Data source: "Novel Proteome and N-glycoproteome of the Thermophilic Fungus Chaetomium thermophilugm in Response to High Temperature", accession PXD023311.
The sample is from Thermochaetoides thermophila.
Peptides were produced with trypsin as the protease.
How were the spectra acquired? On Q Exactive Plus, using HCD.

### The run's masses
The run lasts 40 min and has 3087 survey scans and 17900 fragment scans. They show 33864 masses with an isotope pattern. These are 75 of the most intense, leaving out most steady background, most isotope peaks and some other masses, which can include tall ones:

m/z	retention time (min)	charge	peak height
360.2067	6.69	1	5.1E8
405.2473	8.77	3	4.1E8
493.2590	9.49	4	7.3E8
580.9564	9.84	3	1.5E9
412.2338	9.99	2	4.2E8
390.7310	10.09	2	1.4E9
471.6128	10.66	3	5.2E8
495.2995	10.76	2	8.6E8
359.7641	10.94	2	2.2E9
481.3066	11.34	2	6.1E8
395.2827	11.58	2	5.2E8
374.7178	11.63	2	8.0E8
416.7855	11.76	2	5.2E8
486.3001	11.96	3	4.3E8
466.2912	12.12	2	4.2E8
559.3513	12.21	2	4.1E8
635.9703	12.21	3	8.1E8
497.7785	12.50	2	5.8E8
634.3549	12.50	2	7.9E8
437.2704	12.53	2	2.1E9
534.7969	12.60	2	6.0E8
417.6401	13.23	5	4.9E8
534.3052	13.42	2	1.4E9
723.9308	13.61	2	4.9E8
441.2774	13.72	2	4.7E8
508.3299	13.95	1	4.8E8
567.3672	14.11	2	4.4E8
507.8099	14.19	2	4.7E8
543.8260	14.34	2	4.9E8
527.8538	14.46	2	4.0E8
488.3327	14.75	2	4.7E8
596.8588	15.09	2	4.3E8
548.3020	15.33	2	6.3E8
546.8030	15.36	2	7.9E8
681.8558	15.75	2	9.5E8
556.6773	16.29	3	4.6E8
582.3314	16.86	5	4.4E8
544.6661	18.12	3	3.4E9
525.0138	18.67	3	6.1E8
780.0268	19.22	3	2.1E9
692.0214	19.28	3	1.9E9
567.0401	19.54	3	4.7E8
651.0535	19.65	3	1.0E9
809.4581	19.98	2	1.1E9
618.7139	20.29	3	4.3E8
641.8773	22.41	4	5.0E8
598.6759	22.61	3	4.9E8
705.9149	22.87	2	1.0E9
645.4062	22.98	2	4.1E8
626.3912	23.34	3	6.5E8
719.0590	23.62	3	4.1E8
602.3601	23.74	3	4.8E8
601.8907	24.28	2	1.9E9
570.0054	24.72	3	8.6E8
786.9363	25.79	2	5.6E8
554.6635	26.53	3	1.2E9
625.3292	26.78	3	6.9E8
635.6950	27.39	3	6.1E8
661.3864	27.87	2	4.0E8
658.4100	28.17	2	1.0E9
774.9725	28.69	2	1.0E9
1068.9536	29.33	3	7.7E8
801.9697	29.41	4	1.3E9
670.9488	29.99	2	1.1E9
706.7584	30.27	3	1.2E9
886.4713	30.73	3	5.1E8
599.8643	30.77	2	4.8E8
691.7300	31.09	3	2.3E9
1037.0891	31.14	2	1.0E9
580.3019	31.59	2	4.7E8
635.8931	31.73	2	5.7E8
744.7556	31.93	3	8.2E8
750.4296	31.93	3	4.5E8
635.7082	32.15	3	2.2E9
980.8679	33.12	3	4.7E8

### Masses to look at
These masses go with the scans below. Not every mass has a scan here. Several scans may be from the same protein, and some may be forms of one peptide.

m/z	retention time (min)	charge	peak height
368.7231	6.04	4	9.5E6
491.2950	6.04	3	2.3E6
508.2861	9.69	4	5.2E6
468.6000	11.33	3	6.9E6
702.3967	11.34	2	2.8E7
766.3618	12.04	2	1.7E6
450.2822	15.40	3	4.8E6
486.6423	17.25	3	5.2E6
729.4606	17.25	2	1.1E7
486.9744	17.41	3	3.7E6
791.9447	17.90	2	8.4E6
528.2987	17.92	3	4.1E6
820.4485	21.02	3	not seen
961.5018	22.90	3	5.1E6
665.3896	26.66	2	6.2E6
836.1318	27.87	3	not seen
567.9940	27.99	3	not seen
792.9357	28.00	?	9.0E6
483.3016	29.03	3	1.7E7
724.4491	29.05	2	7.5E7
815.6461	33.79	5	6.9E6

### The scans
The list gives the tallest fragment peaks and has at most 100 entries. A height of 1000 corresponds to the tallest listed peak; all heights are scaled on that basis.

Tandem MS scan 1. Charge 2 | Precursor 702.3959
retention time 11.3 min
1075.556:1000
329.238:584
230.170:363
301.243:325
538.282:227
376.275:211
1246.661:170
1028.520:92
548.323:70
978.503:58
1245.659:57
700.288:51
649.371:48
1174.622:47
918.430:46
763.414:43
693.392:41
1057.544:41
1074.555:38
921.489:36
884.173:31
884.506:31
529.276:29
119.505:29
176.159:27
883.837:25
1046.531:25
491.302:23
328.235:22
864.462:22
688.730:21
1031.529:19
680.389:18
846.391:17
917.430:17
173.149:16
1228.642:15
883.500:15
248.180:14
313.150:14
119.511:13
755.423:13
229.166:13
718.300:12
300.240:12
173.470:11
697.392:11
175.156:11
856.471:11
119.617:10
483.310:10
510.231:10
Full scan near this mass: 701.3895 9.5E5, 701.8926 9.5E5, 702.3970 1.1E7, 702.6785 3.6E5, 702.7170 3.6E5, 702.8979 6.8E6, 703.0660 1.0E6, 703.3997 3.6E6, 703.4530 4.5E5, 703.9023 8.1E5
Best hit: (tmt)-VPGGTNTGDK(tmt)
Estimated probability: 0.99
Other contenders: none
From: DnaJ homolog 1, mitochondrial (CTHT_0030270, G0S3Q7, Chaetomium thermophilum)
Labelled peaks:
- tag ion, 230.170
- a1, 301.243
- int PGGT, 313.150
- b1, 329.238
- y1, 376.275
- b3, 483.310
- y2, 491.302
- y9-18^2, 529.276
- y9^2, 538.282
- y3, 548.323
- y4, 649.371
- p-18^2, 693.392
- b6, 755.423
- y5, 763.414
- b7, 856.471
- y6, 864.462
- y7, 921.489
- y8, 978.503
- b9, 1028.520
- y9-18, 1057.544
- y9, 1075.556

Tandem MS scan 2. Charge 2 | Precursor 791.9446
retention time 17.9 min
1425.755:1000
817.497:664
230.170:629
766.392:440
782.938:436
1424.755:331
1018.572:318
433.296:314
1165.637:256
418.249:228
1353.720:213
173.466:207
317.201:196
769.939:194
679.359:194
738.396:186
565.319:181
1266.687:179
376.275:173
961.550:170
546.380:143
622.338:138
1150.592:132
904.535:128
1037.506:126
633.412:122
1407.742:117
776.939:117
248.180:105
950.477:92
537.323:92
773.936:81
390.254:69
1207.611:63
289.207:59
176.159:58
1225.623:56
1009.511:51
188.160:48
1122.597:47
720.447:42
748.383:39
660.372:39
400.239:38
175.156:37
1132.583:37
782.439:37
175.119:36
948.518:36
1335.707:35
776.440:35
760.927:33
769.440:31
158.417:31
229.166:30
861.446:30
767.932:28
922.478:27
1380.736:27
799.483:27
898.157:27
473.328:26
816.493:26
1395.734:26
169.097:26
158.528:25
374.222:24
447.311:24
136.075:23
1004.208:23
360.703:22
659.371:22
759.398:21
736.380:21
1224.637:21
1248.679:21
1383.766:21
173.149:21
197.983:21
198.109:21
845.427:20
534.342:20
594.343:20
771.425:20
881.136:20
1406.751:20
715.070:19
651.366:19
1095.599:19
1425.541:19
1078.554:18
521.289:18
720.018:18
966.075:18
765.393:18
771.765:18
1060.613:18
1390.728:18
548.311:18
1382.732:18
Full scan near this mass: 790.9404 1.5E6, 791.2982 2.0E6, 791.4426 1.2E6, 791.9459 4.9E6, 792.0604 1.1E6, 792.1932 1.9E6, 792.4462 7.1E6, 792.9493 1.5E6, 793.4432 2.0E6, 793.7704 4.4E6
Best hit: (tmt)-STFGGSPSSLGK(tmt)
Estimated probability: 0.99
Other contenders: none
From: Putative heat shock protein (CTHT_0042100, G0SAF6, Chaetomium thermophilum)
Labelled peaks:
- tag ion, 230.170
- a1, 289.207
- b1, 317.201
- y1, 376.275
- a2, 390.254
- b2-18, 400.239
- b2, 418.249
- y2, 433.296
- a3, 537.323
- y3, 546.380
- b3, 565.319
- a4, 594.343
- b4, 622.338
- y4, 633.412
- a5, 651.366
- b5, 679.359
- y5, 720.447
- a6, 738.396
- b6-18, 748.383
- b6, 766.392
- p-18^2, 782.938
- y6-18, 799.483
- y6, 817.497
- b7-18, 845.427
- y7, 904.535
- a8, 922.478
- b8, 950.477
- y8, 961.550
- a9, 1009.511
- y9, 1018.572
- b9, 1037.506
- a10, 1122.597
- b10-18, 1132.583
- b10, 1150.592
- y10, 1165.637
- b11, 1207.611
- y11-18, 1248.679
- y11, 1266.687

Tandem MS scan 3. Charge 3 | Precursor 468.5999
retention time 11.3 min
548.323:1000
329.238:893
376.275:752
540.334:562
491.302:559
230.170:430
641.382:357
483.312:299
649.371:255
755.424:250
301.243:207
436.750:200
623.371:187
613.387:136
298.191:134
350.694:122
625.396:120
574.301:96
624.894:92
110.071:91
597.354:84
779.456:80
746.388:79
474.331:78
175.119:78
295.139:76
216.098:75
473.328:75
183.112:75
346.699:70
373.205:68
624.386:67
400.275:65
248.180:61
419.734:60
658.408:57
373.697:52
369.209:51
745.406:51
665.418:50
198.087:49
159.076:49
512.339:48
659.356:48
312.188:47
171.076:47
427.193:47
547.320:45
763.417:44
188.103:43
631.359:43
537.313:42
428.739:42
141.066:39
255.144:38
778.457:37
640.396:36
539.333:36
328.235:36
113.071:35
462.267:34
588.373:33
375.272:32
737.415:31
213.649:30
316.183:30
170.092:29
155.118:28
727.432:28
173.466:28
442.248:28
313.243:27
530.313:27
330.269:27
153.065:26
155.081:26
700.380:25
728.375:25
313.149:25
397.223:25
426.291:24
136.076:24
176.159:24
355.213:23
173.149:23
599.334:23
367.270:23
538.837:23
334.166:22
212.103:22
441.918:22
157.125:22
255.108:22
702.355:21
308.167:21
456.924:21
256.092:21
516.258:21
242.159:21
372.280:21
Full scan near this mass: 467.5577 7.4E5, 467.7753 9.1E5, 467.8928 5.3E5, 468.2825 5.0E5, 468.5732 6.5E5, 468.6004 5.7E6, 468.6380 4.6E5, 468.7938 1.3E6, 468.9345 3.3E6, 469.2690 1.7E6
The same neutral mass as scan 1, in a different charge state and at about the same time. Recurring here: that scan's b1, b3, b6, y1, y2, y3, y4 and y5.
Best hit: (tmt)-VPGGTNTGDK(tmt)
Estimated probability: 0.99
Other contenders: none
From: DnaJ homolog 1, mitochondrial (CTHT_0030270, G0S3Q7, Chaetomium thermophilum)
Labelled peaks:
- int GT-18, 141.066
- int PG, 155.081
- int GT, 159.076
- int TN-28, 188.103
- int TN-18, 198.087
- int PGG, 212.103
- int TN, 216.098
- tag ion, 230.170
- a1, 301.243
- int PGGT, 313.149
- y4-18^2, 316.183
- b1, 329.238
- y5-18^2, 373.205
- y5-17^2, 373.697
- y1, 376.275
- b2, 426.291
- int PGGTN, 427.193
- b3, 483.312
- y2, 491.302
- a4, 512.339
- y3-18, 530.313
- b4, 540.334
- y3, 548.323
- a5, 613.387
- b5-18, 623.371
- y4-18, 631.359
- b5, 641.382
- y4, 649.371
- a6, 727.432
- b6-18, 737.415
- y5-18, 745.406
- y5-17, 746.388
- b6, 755.424
- y5, 763.417

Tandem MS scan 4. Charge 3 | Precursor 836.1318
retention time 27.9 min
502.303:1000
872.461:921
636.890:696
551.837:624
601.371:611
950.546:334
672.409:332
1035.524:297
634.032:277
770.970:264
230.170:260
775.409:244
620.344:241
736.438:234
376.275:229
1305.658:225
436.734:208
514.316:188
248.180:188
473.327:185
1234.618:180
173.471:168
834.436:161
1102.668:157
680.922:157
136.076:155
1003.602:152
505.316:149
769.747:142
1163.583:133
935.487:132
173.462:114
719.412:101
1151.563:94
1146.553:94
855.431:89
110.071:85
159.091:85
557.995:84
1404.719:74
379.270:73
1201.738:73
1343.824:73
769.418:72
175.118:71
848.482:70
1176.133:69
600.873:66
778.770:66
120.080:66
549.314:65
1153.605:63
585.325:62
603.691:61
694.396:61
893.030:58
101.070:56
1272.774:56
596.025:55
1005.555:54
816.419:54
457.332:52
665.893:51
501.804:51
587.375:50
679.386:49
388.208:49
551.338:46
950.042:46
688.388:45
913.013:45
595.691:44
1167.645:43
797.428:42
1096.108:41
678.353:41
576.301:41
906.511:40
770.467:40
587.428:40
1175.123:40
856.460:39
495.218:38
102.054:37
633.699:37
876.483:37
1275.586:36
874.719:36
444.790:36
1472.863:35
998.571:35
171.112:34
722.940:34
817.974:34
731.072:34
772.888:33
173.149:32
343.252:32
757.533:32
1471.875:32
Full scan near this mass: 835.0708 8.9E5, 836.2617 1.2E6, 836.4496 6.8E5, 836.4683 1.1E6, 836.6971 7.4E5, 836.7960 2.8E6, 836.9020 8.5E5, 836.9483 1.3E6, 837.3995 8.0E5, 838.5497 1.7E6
Best hit: (tmt)-K(tmt)AVMDVVAAQYPPEFLNR
Estimated probability: 0.99
Other contenders: none
From: Putative heat shock protein (CTHT_0058070, G0SCQ6, Chaetomium thermophilum)
Labelled peaks:
- imm. Q, 101.070
- imm. E, 102.054
- imm. F, 120.080
- imm. Y, 136.076
- int AV, 171.112
- y1, 175.118
- tag ion, 230.170
- b3^2, 379.270
- y6^2, 388.208
- y7^2, 436.734
- b4^2, 444.790
- b5^2, 502.303
- y4, 549.314
- b6^2, 551.837
- b1, 587.428
- b7^2, 601.371
- b8^2, 636.890
- b9^2, 672.409
- y5, 678.353
- b10^2, 736.438
- b3, 757.533
- y6, 775.409
- b11^2, 817.974
- y7-17, 855.431
- y7, 872.461
- b13-17^2, 906.511
- b5, 1003.602
- y8, 1035.524
- b6, 1102.668
- y9-17, 1146.553
- y9, 1163.583
- b7, 1201.738
- y10, 1234.618
- b8, 1272.774
- y11, 1305.658
- y12, 1404.719
- b10, 1471.875

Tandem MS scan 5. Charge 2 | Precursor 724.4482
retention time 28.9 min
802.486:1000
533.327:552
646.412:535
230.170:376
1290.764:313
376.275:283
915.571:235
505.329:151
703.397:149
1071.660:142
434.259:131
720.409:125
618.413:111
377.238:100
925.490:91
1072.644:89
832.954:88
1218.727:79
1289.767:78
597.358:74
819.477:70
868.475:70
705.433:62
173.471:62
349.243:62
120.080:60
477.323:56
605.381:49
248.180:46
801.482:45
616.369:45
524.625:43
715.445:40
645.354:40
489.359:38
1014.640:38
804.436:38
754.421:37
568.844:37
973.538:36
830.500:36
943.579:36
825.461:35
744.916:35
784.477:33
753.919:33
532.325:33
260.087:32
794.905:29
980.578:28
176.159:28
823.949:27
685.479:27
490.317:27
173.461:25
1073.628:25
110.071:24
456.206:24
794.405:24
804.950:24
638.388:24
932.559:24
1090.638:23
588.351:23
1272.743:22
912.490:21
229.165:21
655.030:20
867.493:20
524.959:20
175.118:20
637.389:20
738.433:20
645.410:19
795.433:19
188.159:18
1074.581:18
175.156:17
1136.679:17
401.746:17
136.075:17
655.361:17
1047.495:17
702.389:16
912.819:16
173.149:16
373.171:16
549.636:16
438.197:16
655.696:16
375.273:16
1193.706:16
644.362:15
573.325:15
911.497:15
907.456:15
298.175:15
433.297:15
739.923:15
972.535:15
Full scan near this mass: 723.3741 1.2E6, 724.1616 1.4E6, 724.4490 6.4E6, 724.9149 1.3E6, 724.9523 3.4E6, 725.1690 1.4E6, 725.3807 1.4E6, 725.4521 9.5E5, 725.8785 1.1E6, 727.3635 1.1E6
Best hit: (tmt)-FGVIPSLEK(tmt)
Estimated probability: 0.99
Other contenders: none
From: Putative heat shock protein (CTHT_0058070, G0SCQ6, Chaetomium thermophilum)
Labelled peaks:
- imm. F, 120.080
- tag ion, 230.170
- int IPS, 298.175
- a1, 349.243
- y1, 376.275
- b1, 377.238
- y5^2, 401.746
- b2, 434.259
- a3, 505.329
- b3, 533.327
- a4, 618.413
- b4, 646.412
- y4, 705.433
- p-18^2, 715.445
- y5-18, 784.477
- y5, 802.486
- b6, 830.500
- y6, 915.571
- b7, 943.579
- y7, 1014.640
- y8, 1071.660

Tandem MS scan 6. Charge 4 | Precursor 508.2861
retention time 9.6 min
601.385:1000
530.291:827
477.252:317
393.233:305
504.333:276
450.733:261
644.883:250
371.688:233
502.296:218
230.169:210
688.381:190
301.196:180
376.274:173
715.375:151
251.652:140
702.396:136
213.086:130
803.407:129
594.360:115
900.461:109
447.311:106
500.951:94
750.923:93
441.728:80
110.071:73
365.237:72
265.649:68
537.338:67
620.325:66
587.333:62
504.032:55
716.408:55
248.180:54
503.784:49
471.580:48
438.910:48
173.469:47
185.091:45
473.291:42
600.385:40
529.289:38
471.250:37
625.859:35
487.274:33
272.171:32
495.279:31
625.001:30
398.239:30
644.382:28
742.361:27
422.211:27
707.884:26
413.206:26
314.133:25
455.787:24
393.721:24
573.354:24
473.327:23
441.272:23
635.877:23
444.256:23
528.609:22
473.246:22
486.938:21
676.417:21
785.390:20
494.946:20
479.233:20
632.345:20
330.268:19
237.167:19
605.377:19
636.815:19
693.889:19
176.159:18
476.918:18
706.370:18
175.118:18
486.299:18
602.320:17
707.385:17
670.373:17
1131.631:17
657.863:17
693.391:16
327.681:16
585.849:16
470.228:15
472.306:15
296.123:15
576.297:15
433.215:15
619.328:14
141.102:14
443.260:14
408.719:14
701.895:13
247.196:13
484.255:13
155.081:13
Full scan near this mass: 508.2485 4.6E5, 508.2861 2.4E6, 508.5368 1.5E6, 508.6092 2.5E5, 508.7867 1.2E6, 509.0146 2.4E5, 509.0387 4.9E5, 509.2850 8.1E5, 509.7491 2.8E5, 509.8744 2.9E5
Best hit: (tmt)-YHPDTNK(tmt)DPGAK(tmt)
Estimated probability: 0.99
Other contenders: none
From: DnaJ homolog 1, mitochondrial (CTHT_0030270, G0S3Q7, Chaetomium thermophilum)
Labelled peaks:
- imm. H, 110.071
- int PG, 155.081
- int PD-28, 185.091
- int PD, 213.086
- tag ion, 230.169
- b2^2, 265.649
- int PDT-18, 296.123
- y4^2, 301.196
- int PDT, 314.133
- a1, 365.237
- b4^2, 371.688
- y1, 376.274
- b1, 393.233
- b5-18^2, 413.206
- b5^2, 422.211
- b7^3, 438.910
- y2, 447.311
- b6-18^2, 470.228
- int NK(tmt), 472.306
- int K(tmt)D, 473.291
- b8^3, 477.252
- b6^2, 479.233
- y10^3, 500.951
- a2, 502.296
- p-18^4, 503.784
- p-17^4, 504.032
- y3, 504.333
- b10^3, 528.609
- b2, 530.291
- y6^2, 537.338
- int TNK(tmt), 573.354
- y7-17^2, 585.849
- int NK(tmt)D, 587.333
- y7^2, 594.360
- y4, 601.385
- y8-18^2, 635.877
- y8^2, 644.883
- b7^2, 657.863
- int DTNK(tmt), 688.381
- y9-18^2, 693.391
- y9-17^2, 693.889
- y9^2, 702.396
- b8-18^2, 706.370
- b8^2, 715.375
- y5, 716.408
- y10^2, 750.923
- int PDTNK(tmt)D, 900.461

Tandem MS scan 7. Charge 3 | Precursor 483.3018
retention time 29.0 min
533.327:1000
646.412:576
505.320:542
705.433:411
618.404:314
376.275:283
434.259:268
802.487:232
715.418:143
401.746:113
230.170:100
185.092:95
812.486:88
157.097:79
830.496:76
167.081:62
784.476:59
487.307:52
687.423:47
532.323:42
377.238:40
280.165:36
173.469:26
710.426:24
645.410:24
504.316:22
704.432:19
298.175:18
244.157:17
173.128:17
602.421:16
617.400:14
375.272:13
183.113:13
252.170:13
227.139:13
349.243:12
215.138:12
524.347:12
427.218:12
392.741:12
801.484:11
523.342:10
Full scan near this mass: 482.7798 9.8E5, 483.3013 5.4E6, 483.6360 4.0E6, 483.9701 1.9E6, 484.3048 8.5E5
The same neutral mass as scan 5, at another charge and at about the same time. The peaks in common include that scan's b2, b3, b4, b6, y1, y4, y5 and y5^2.
Best hit: (tmt)-FGVIPSLEK(tmt)
Estimated probability: 0.99
Other contenders: none
From: Putative heat shock protein (CTHT_0058070, G0SCQ6, Chaetomium thermophilum)
Labelled peaks:
- int GV, 157.097
- int PS-18, 167.081
- int PS, 185.092
- tag ion, 230.170
- y2-18^2, 244.157
- int IPS-18, 280.165
- int IPS, 298.175
- a1, 349.243
- y1, 376.275
- b1, 377.238
- y5-18^2, 392.741
- y5^2, 401.746
- int PSLE, 427.218
- b2, 434.259
- y2-18, 487.307
- y2, 505.320
- b3, 533.327
- y3, 618.404
- b4, 646.412
- y4-18, 687.423
- y4, 705.433
- y5-18, 784.476
- y5, 802.487
- b6-18, 812.486
- b6, 830.496

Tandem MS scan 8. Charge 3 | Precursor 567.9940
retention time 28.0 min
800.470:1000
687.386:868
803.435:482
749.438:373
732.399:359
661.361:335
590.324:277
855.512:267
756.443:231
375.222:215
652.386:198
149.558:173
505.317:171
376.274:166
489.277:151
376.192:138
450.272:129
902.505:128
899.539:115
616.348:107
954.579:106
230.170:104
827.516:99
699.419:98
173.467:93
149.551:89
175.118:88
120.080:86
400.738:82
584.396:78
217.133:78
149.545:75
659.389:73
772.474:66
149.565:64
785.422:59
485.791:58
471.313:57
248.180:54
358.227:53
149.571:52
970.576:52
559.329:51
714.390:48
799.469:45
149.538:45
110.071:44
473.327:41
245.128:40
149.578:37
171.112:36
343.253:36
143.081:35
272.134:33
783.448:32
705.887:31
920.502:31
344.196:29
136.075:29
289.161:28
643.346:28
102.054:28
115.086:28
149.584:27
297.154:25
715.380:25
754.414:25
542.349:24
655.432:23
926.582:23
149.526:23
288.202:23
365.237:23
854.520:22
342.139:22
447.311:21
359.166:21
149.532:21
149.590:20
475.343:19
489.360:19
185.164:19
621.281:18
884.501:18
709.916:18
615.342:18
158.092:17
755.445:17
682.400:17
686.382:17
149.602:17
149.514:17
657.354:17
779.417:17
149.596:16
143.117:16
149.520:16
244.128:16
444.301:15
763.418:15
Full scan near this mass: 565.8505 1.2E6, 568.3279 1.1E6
Best hit: (tmt)-ITDGALVAAATLSNR
Estimated probability: 0.99
Other contenders: none
From: Putative heat shock protein (CTHT_0058070, G0SCQ6, Chaetomium thermophilum)
Labelled peaks:
- int AA-28, 115.086
- int AA, 143.081
- int VA-28, 143.117
- y1-17, 158.092
- int VA, 171.112
- y1, 175.118
- tag ion, 230.170
- int AAT, 244.128
- y2-17, 272.134
- y2, 289.161
- b1, 343.253
- y3-17, 359.166
- y3, 376.192
- b2, 444.301
- y4, 489.277
- b3, 559.329
- y5, 590.324
- b4, 616.348
- y6-18, 643.346
- a5, 659.389
- y6, 661.361
- b5, 687.386
- y7-18, 714.390
- y7, 732.399
- a6, 772.474
- y8-18, 785.422
- b6, 800.470
- y8, 803.435
- y9-18, 884.501
- b7, 899.539
- y9, 902.505
- b8, 970.576

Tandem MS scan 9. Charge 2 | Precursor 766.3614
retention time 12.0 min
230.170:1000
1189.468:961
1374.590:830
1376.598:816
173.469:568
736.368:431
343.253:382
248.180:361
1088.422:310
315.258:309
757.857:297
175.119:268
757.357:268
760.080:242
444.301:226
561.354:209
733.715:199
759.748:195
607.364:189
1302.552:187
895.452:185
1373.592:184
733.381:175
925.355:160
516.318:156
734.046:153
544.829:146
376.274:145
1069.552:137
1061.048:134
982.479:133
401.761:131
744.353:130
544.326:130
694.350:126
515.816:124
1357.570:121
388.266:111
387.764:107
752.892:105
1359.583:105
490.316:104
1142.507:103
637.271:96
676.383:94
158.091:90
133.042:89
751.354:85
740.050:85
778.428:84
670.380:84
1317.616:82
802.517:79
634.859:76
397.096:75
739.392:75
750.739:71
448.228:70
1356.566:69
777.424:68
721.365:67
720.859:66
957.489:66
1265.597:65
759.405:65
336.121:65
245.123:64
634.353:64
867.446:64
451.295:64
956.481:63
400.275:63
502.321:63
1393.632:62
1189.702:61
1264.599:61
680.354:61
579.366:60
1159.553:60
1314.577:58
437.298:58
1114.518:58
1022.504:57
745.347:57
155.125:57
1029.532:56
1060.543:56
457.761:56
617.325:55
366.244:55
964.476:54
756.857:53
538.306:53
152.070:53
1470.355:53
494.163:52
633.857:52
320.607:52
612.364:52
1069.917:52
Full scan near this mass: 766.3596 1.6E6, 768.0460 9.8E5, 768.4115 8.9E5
Best hit: (tmt)-ITYC(cam)QSC(cam)QSR
Estimated probability: 0.99
Other contenders: none
From: DNA replication licensing factor MCM2 (CTHT_0063200, G0SEB9, Chaetomium thermophilum)
Labelled peaks:
- imm. C(cam), 133.042
- y1-17, 158.091
- y1, 175.119
- tag ion, 230.170
- y2-17, 245.123
- a1, 315.258
- b1, 343.253
- b2, 444.301
- a3, 579.366
- b3, 607.364
- y5, 637.271
- p-18^2, 757.357
- p-18^2 iso1, 757.857
- b5, 895.452
- y7, 925.355
- b6-18, 964.476
- b6, 982.479
- y8, 1088.422
- a7, 1114.518
- b7, 1142.507
- y9, 1189.468

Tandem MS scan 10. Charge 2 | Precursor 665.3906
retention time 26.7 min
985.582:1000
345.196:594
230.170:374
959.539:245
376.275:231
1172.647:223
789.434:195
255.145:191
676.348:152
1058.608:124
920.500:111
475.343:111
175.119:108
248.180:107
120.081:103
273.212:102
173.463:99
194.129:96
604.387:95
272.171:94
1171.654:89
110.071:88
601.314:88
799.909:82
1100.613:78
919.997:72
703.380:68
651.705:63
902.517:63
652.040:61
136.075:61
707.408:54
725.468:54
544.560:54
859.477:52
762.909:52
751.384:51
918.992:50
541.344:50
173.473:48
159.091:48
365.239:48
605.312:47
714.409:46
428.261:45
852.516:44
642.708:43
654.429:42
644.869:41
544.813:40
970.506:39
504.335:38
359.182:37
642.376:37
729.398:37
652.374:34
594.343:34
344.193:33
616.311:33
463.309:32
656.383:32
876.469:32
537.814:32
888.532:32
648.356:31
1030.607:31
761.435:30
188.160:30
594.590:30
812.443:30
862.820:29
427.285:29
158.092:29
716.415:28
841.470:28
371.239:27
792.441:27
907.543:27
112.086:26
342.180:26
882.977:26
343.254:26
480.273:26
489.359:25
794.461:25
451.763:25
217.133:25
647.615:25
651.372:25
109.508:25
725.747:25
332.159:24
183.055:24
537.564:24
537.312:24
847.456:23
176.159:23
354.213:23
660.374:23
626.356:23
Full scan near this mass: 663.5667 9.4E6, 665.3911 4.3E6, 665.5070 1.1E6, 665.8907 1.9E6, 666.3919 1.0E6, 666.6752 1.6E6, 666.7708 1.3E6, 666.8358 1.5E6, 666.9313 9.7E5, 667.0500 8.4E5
Best hit: (tmt)-DPYAILGVPR
Estimated probability: 0.99
Other contenders: none
From: DnaJ homolog 1, mitochondrial (CTHT_0030270, G0S3Q7, Chaetomium thermophilum)
Labelled peaks:
- imm. R-17, 112.086
- imm. Y, 136.075
- y1-17, 158.092
- y1, 175.119
- tag ion, 230.170
- y2-17, 255.145
- y2, 272.171
- int PYA, 332.159
- b1, 345.196
- y3-17, 354.213
- y3, 371.239
- y4, 428.261
- y5, 541.344
- b3, 605.312
- a4, 648.356
- y6, 654.429
- p-18^2, 656.383
- b4, 676.348
- y7, 725.468
- a5, 761.435
- b5, 789.434
- y8, 888.532
- b6, 902.517
- b7, 959.539
- y9, 985.582
- a8, 1030.607
- b8, 1058.608

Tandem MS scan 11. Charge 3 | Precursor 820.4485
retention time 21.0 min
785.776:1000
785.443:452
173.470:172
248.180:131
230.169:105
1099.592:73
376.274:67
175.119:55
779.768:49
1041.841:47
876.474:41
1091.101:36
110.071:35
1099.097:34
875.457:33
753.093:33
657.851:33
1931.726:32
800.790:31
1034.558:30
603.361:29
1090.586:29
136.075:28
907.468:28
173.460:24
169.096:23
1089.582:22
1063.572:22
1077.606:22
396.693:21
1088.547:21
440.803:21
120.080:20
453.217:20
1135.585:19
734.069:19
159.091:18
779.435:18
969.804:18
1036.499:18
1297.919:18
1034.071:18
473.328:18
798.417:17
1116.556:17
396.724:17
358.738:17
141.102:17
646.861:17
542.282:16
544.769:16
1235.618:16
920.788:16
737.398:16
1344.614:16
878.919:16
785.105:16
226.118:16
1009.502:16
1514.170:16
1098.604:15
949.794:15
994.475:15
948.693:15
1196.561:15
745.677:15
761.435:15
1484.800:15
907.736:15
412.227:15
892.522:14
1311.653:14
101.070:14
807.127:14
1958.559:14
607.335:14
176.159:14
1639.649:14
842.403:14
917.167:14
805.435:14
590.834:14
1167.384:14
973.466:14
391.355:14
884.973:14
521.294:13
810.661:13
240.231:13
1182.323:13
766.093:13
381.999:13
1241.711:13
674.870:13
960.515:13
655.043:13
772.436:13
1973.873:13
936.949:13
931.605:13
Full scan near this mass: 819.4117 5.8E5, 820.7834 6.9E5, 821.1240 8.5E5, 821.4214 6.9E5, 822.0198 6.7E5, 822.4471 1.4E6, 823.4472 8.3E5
Best hit: unassigned

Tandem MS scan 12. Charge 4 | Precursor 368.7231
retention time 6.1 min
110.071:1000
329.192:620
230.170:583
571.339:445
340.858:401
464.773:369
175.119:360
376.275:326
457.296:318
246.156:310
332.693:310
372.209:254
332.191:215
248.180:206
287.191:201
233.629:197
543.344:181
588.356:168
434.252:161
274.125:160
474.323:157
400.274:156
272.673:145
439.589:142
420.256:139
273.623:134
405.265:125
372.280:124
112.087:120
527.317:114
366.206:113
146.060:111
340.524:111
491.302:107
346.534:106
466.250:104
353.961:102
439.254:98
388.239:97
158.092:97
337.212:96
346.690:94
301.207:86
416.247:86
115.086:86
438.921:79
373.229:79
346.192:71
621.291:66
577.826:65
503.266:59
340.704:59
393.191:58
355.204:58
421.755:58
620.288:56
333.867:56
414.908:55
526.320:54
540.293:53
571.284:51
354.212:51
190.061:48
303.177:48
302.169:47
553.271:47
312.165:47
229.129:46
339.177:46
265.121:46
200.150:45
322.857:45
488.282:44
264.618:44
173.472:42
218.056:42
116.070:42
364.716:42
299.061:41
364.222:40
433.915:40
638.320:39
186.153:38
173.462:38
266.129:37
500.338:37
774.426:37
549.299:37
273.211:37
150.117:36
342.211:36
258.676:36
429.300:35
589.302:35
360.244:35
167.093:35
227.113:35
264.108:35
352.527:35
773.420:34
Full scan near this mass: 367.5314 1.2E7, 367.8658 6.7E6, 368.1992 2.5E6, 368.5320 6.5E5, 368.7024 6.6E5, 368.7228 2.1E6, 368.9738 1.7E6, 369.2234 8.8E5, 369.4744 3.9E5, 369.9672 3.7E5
Best hit: (tmt)-ASRPSRPDK(tmt)
Estimated probability: 0.99
Other contenders: none
From: Ribosomal protein L15 (CTHT_0002100, G0RZ88, Chaetomium thermophilum)
Labelled peaks:
- imm. R-17, 112.087
- tag ion, 230.170
- y2^2, 246.156
- b3^2, 272.673
- a1, 273.211
- b1, 301.207
- a2, 360.244
- p-18^4, 364.222
- b5^2, 364.716
- b8^3, 366.206
- y1, 376.275
- b2, 388.239
- y5^2, 416.247
- b6-17^2, 434.252
- y6^2, 464.773
- y2, 491.302
- b3-17, 527.317
- b8-17^2, 540.293
- int PSRPD, 553.271
- y8-17^2, 577.826
- y3, 588.356

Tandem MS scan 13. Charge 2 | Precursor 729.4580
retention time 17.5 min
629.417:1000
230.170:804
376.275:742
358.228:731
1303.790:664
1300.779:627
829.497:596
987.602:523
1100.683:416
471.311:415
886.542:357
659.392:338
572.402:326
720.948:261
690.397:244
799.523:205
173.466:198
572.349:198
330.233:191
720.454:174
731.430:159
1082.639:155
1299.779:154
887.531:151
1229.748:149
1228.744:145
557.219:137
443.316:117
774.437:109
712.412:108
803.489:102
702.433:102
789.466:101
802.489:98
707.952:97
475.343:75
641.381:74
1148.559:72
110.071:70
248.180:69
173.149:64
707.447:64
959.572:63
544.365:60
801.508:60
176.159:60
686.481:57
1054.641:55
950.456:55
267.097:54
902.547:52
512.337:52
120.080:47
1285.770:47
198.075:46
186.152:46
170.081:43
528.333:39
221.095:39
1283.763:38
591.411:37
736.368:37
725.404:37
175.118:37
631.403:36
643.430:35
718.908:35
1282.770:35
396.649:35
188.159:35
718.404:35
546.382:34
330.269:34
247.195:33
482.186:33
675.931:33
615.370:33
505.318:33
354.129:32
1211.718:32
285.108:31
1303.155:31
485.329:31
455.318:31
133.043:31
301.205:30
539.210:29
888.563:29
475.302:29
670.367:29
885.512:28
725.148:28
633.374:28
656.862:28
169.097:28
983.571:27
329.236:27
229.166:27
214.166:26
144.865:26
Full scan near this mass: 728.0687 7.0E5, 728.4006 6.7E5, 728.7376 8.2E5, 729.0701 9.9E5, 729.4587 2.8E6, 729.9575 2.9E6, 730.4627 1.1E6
Best hit: (tmt)-QITSAVGPVK(tmt)
Estimated probability: 0.99
Other contenders: none
From: Nucleoporin POM34 (POM34, G0S7R3, Chaetomium thermophilum)
Labelled peaks:
- tag ion, 230.170
- a1, 330.233
- b1, 358.228
- y1, 376.275
- a2, 443.316
- b2, 471.311
- y2, 475.343
- a3, 544.365
- y3, 572.402
- y4, 629.417
- b4-18, 641.381
- b4, 659.392
- b5-18, 712.412
- p-18^2, 720.454
- p-17^2, 720.948
- y6, 799.523
- b6, 829.497
- b8, 983.571
- y8, 987.602
- a9, 1054.641
- b9, 1082.639
- y9, 1100.683

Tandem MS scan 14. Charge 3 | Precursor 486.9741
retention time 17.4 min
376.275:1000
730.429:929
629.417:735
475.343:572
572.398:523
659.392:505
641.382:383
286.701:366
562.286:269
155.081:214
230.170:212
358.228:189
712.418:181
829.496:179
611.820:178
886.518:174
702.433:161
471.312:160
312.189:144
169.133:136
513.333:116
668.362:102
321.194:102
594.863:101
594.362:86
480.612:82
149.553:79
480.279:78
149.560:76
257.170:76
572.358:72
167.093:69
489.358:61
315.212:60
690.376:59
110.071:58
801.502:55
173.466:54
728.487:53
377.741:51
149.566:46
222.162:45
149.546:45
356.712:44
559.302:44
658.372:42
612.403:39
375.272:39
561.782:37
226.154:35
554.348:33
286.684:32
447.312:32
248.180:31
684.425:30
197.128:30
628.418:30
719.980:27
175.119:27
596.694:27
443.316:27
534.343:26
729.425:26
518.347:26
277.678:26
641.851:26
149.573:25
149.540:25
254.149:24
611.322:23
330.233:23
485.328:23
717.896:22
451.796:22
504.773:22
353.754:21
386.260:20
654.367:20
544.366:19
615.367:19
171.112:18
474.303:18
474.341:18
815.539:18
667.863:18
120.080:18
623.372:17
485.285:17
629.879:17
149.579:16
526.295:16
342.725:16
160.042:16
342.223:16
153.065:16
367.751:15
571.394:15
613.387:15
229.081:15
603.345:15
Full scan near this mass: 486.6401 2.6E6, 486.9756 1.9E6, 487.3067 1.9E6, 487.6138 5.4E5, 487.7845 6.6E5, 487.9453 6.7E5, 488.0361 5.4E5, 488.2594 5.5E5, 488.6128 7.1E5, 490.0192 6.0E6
Best hit: (tmt)-QITSAVGPVK(tmt) picked at isotope +1
Estimated probability: 0.99
Other contenders: none
From: Nucleoporin POM34 (POM34, G0S7R3, Chaetomium thermophilum)
Labelled peaks:
- int GP, 155.081
- int PV-28, 169.133
- int AV, 171.112
- int PV, 197.128
- tag ion, 230.170
- int VGP, 254.149
- y3^2, 286.701
- y4^2, 315.212
- a1, 330.233
- b1, 358.228
- y1, 376.275
- a2, 443.316
- b2, 471.312
- y2, 475.343
- a3, 544.366
- b3-18, 554.348
- b3, 572.358
- y3, 572.398
- y4, 629.417
- b4-18, 641.382
- b4, 659.392
- a5, 702.433
- b5-18, 712.418
- y5, 728.487
- b5, 730.429
- a6, 801.502
- b6, 829.496
- b7, 886.518

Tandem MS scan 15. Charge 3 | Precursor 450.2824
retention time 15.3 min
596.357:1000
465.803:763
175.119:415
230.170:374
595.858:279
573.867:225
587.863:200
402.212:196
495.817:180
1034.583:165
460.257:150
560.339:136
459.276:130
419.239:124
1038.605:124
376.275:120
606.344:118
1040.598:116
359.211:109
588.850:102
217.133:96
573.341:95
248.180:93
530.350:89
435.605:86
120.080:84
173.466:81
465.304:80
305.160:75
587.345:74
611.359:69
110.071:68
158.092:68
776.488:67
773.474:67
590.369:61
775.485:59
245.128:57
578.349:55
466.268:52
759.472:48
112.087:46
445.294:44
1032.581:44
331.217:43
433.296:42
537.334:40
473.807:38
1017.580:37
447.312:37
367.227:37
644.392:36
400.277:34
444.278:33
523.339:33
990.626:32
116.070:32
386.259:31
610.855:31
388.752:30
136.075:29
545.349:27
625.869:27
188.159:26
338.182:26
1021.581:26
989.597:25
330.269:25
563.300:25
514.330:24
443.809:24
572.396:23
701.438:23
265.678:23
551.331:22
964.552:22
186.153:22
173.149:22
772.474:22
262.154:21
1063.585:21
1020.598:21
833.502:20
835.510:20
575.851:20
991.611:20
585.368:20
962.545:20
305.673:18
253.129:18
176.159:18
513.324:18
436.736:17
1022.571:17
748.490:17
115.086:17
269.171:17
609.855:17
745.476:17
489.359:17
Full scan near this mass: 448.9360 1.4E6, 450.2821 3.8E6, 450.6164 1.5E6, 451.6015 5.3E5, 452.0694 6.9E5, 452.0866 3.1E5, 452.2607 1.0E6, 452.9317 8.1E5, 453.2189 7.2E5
Best hit: (tmt)-ETIK(tmt)PFR
Estimated probability: 0.99
Other contenders: none
From: GTPase-like protein (CTHT_0046920, G0S9R9, Chaetomium thermophilum)
Labelled peaks:
- imm. R-17, 112.087
- imm. F, 120.080
- y1-17, 158.092
- y1, 175.119
- tag ion, 230.170
- y2-17, 305.160
- a1, 331.217
- b1, 359.211
- y4^2, 388.752
- y3-17, 402.212
- y3, 419.239
- p-18^3, 444.278
- y5^2, 445.294
- b2, 460.257
- b4^2, 465.803
- y6^2, 495.817
- b5^2, 514.330
- a3, 545.349
- int TIK(tmt), 572.396
- b3, 573.341
- b6^2, 587.863
- y4-17, 759.472
- y6, 990.626

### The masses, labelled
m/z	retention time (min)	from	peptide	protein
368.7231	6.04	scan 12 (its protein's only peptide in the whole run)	(tmt)-ASRPSRPDK(tmt)	Ribosomal protein L15 (G0RZ88) (rests on one peptide)
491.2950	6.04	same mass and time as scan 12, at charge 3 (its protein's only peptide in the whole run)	(tmt)-ASRPSRPDK(tmt)	Ribosomal protein L15 (G0RZ88) (rests on one peptide)
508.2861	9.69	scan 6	(tmt)-YHPDTNK(tmt)DPGAK(tmt)	DnaJ homolog 1, mitochondrial (G0S3Q7)
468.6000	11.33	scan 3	(tmt)-VPGGTNTGDK(tmt)	DnaJ homolog 1, mitochondrial (G0S3Q7)
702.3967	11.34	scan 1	(tmt)-VPGGTNTGDK(tmt)	DnaJ homolog 1, mitochondrial (G0S3Q7)
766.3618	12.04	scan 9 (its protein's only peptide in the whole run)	(tmt)-ITYC(cam)QSC(cam)QSR	DNA replication licensing factor MCM2 (G0SEB9) (rests on one peptide)
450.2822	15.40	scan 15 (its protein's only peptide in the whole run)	(tmt)-ETIK(tmt)PFR	GTPase-like protein (G0S9R9) (rests on one peptide)
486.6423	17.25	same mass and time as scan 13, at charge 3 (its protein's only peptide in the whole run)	(tmt)-QITSAVGPVK(tmt)	POM34 (rests on one peptide)
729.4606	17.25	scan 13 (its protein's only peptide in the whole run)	(tmt)-QITSAVGPVK(tmt)	POM34 (rests on one peptide)
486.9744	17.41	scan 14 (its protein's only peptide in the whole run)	(tmt)-QITSAVGPVK(tmt) picked at isotope +1	POM34 (rests on one peptide)
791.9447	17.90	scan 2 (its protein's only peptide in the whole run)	(tmt)-STFGGSPSSLGK(tmt)	Putative heat shock protein (G0SAF6) (rests on one peptide)
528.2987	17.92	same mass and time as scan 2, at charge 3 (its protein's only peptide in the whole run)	(tmt)-STFGGSPSSLGK(tmt)	Putative heat shock protein (G0SAF6) (rests on one peptide)
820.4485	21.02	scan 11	unassigned	-
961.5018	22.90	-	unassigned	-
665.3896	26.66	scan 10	(tmt)-DPYAILGVPR	DnaJ homolog 1, mitochondrial (G0S3Q7)
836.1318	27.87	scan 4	(tmt)-K(tmt)AVMDVVAAQYPPEFLNR	Putative heat shock protein (G0SCQ6)
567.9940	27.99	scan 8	(tmt)-ITDGALVAAATLSNR	Putative heat shock protein (G0SCQ6)
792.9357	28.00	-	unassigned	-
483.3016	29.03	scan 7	(tmt)-FGVIPSLEK(tmt)	Putative heat shock protein (G0SCQ6)
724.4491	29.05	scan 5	(tmt)-FGVIPSLEK(tmt)	Putative heat shock protein (G0SCQ6)
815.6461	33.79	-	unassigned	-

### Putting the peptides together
- Scans 1, 3, 6 and 10: 3 peptides of DnaJ homolog 1, mitochondrial (CTHT_0030270, G0S3Q7, Chaetomium thermophilum). These scans cover residues 40-49, 67-78 and 363-372 of its 490 residues.
- Scans 4, 5, 7 and 8: 3 peptides of Putative heat shock protein (CTHT_0058070, G0SCQ6, Chaetomium thermophilum). These scans cover residues 286-300, 424-432 and 668-685 of its 802 residues.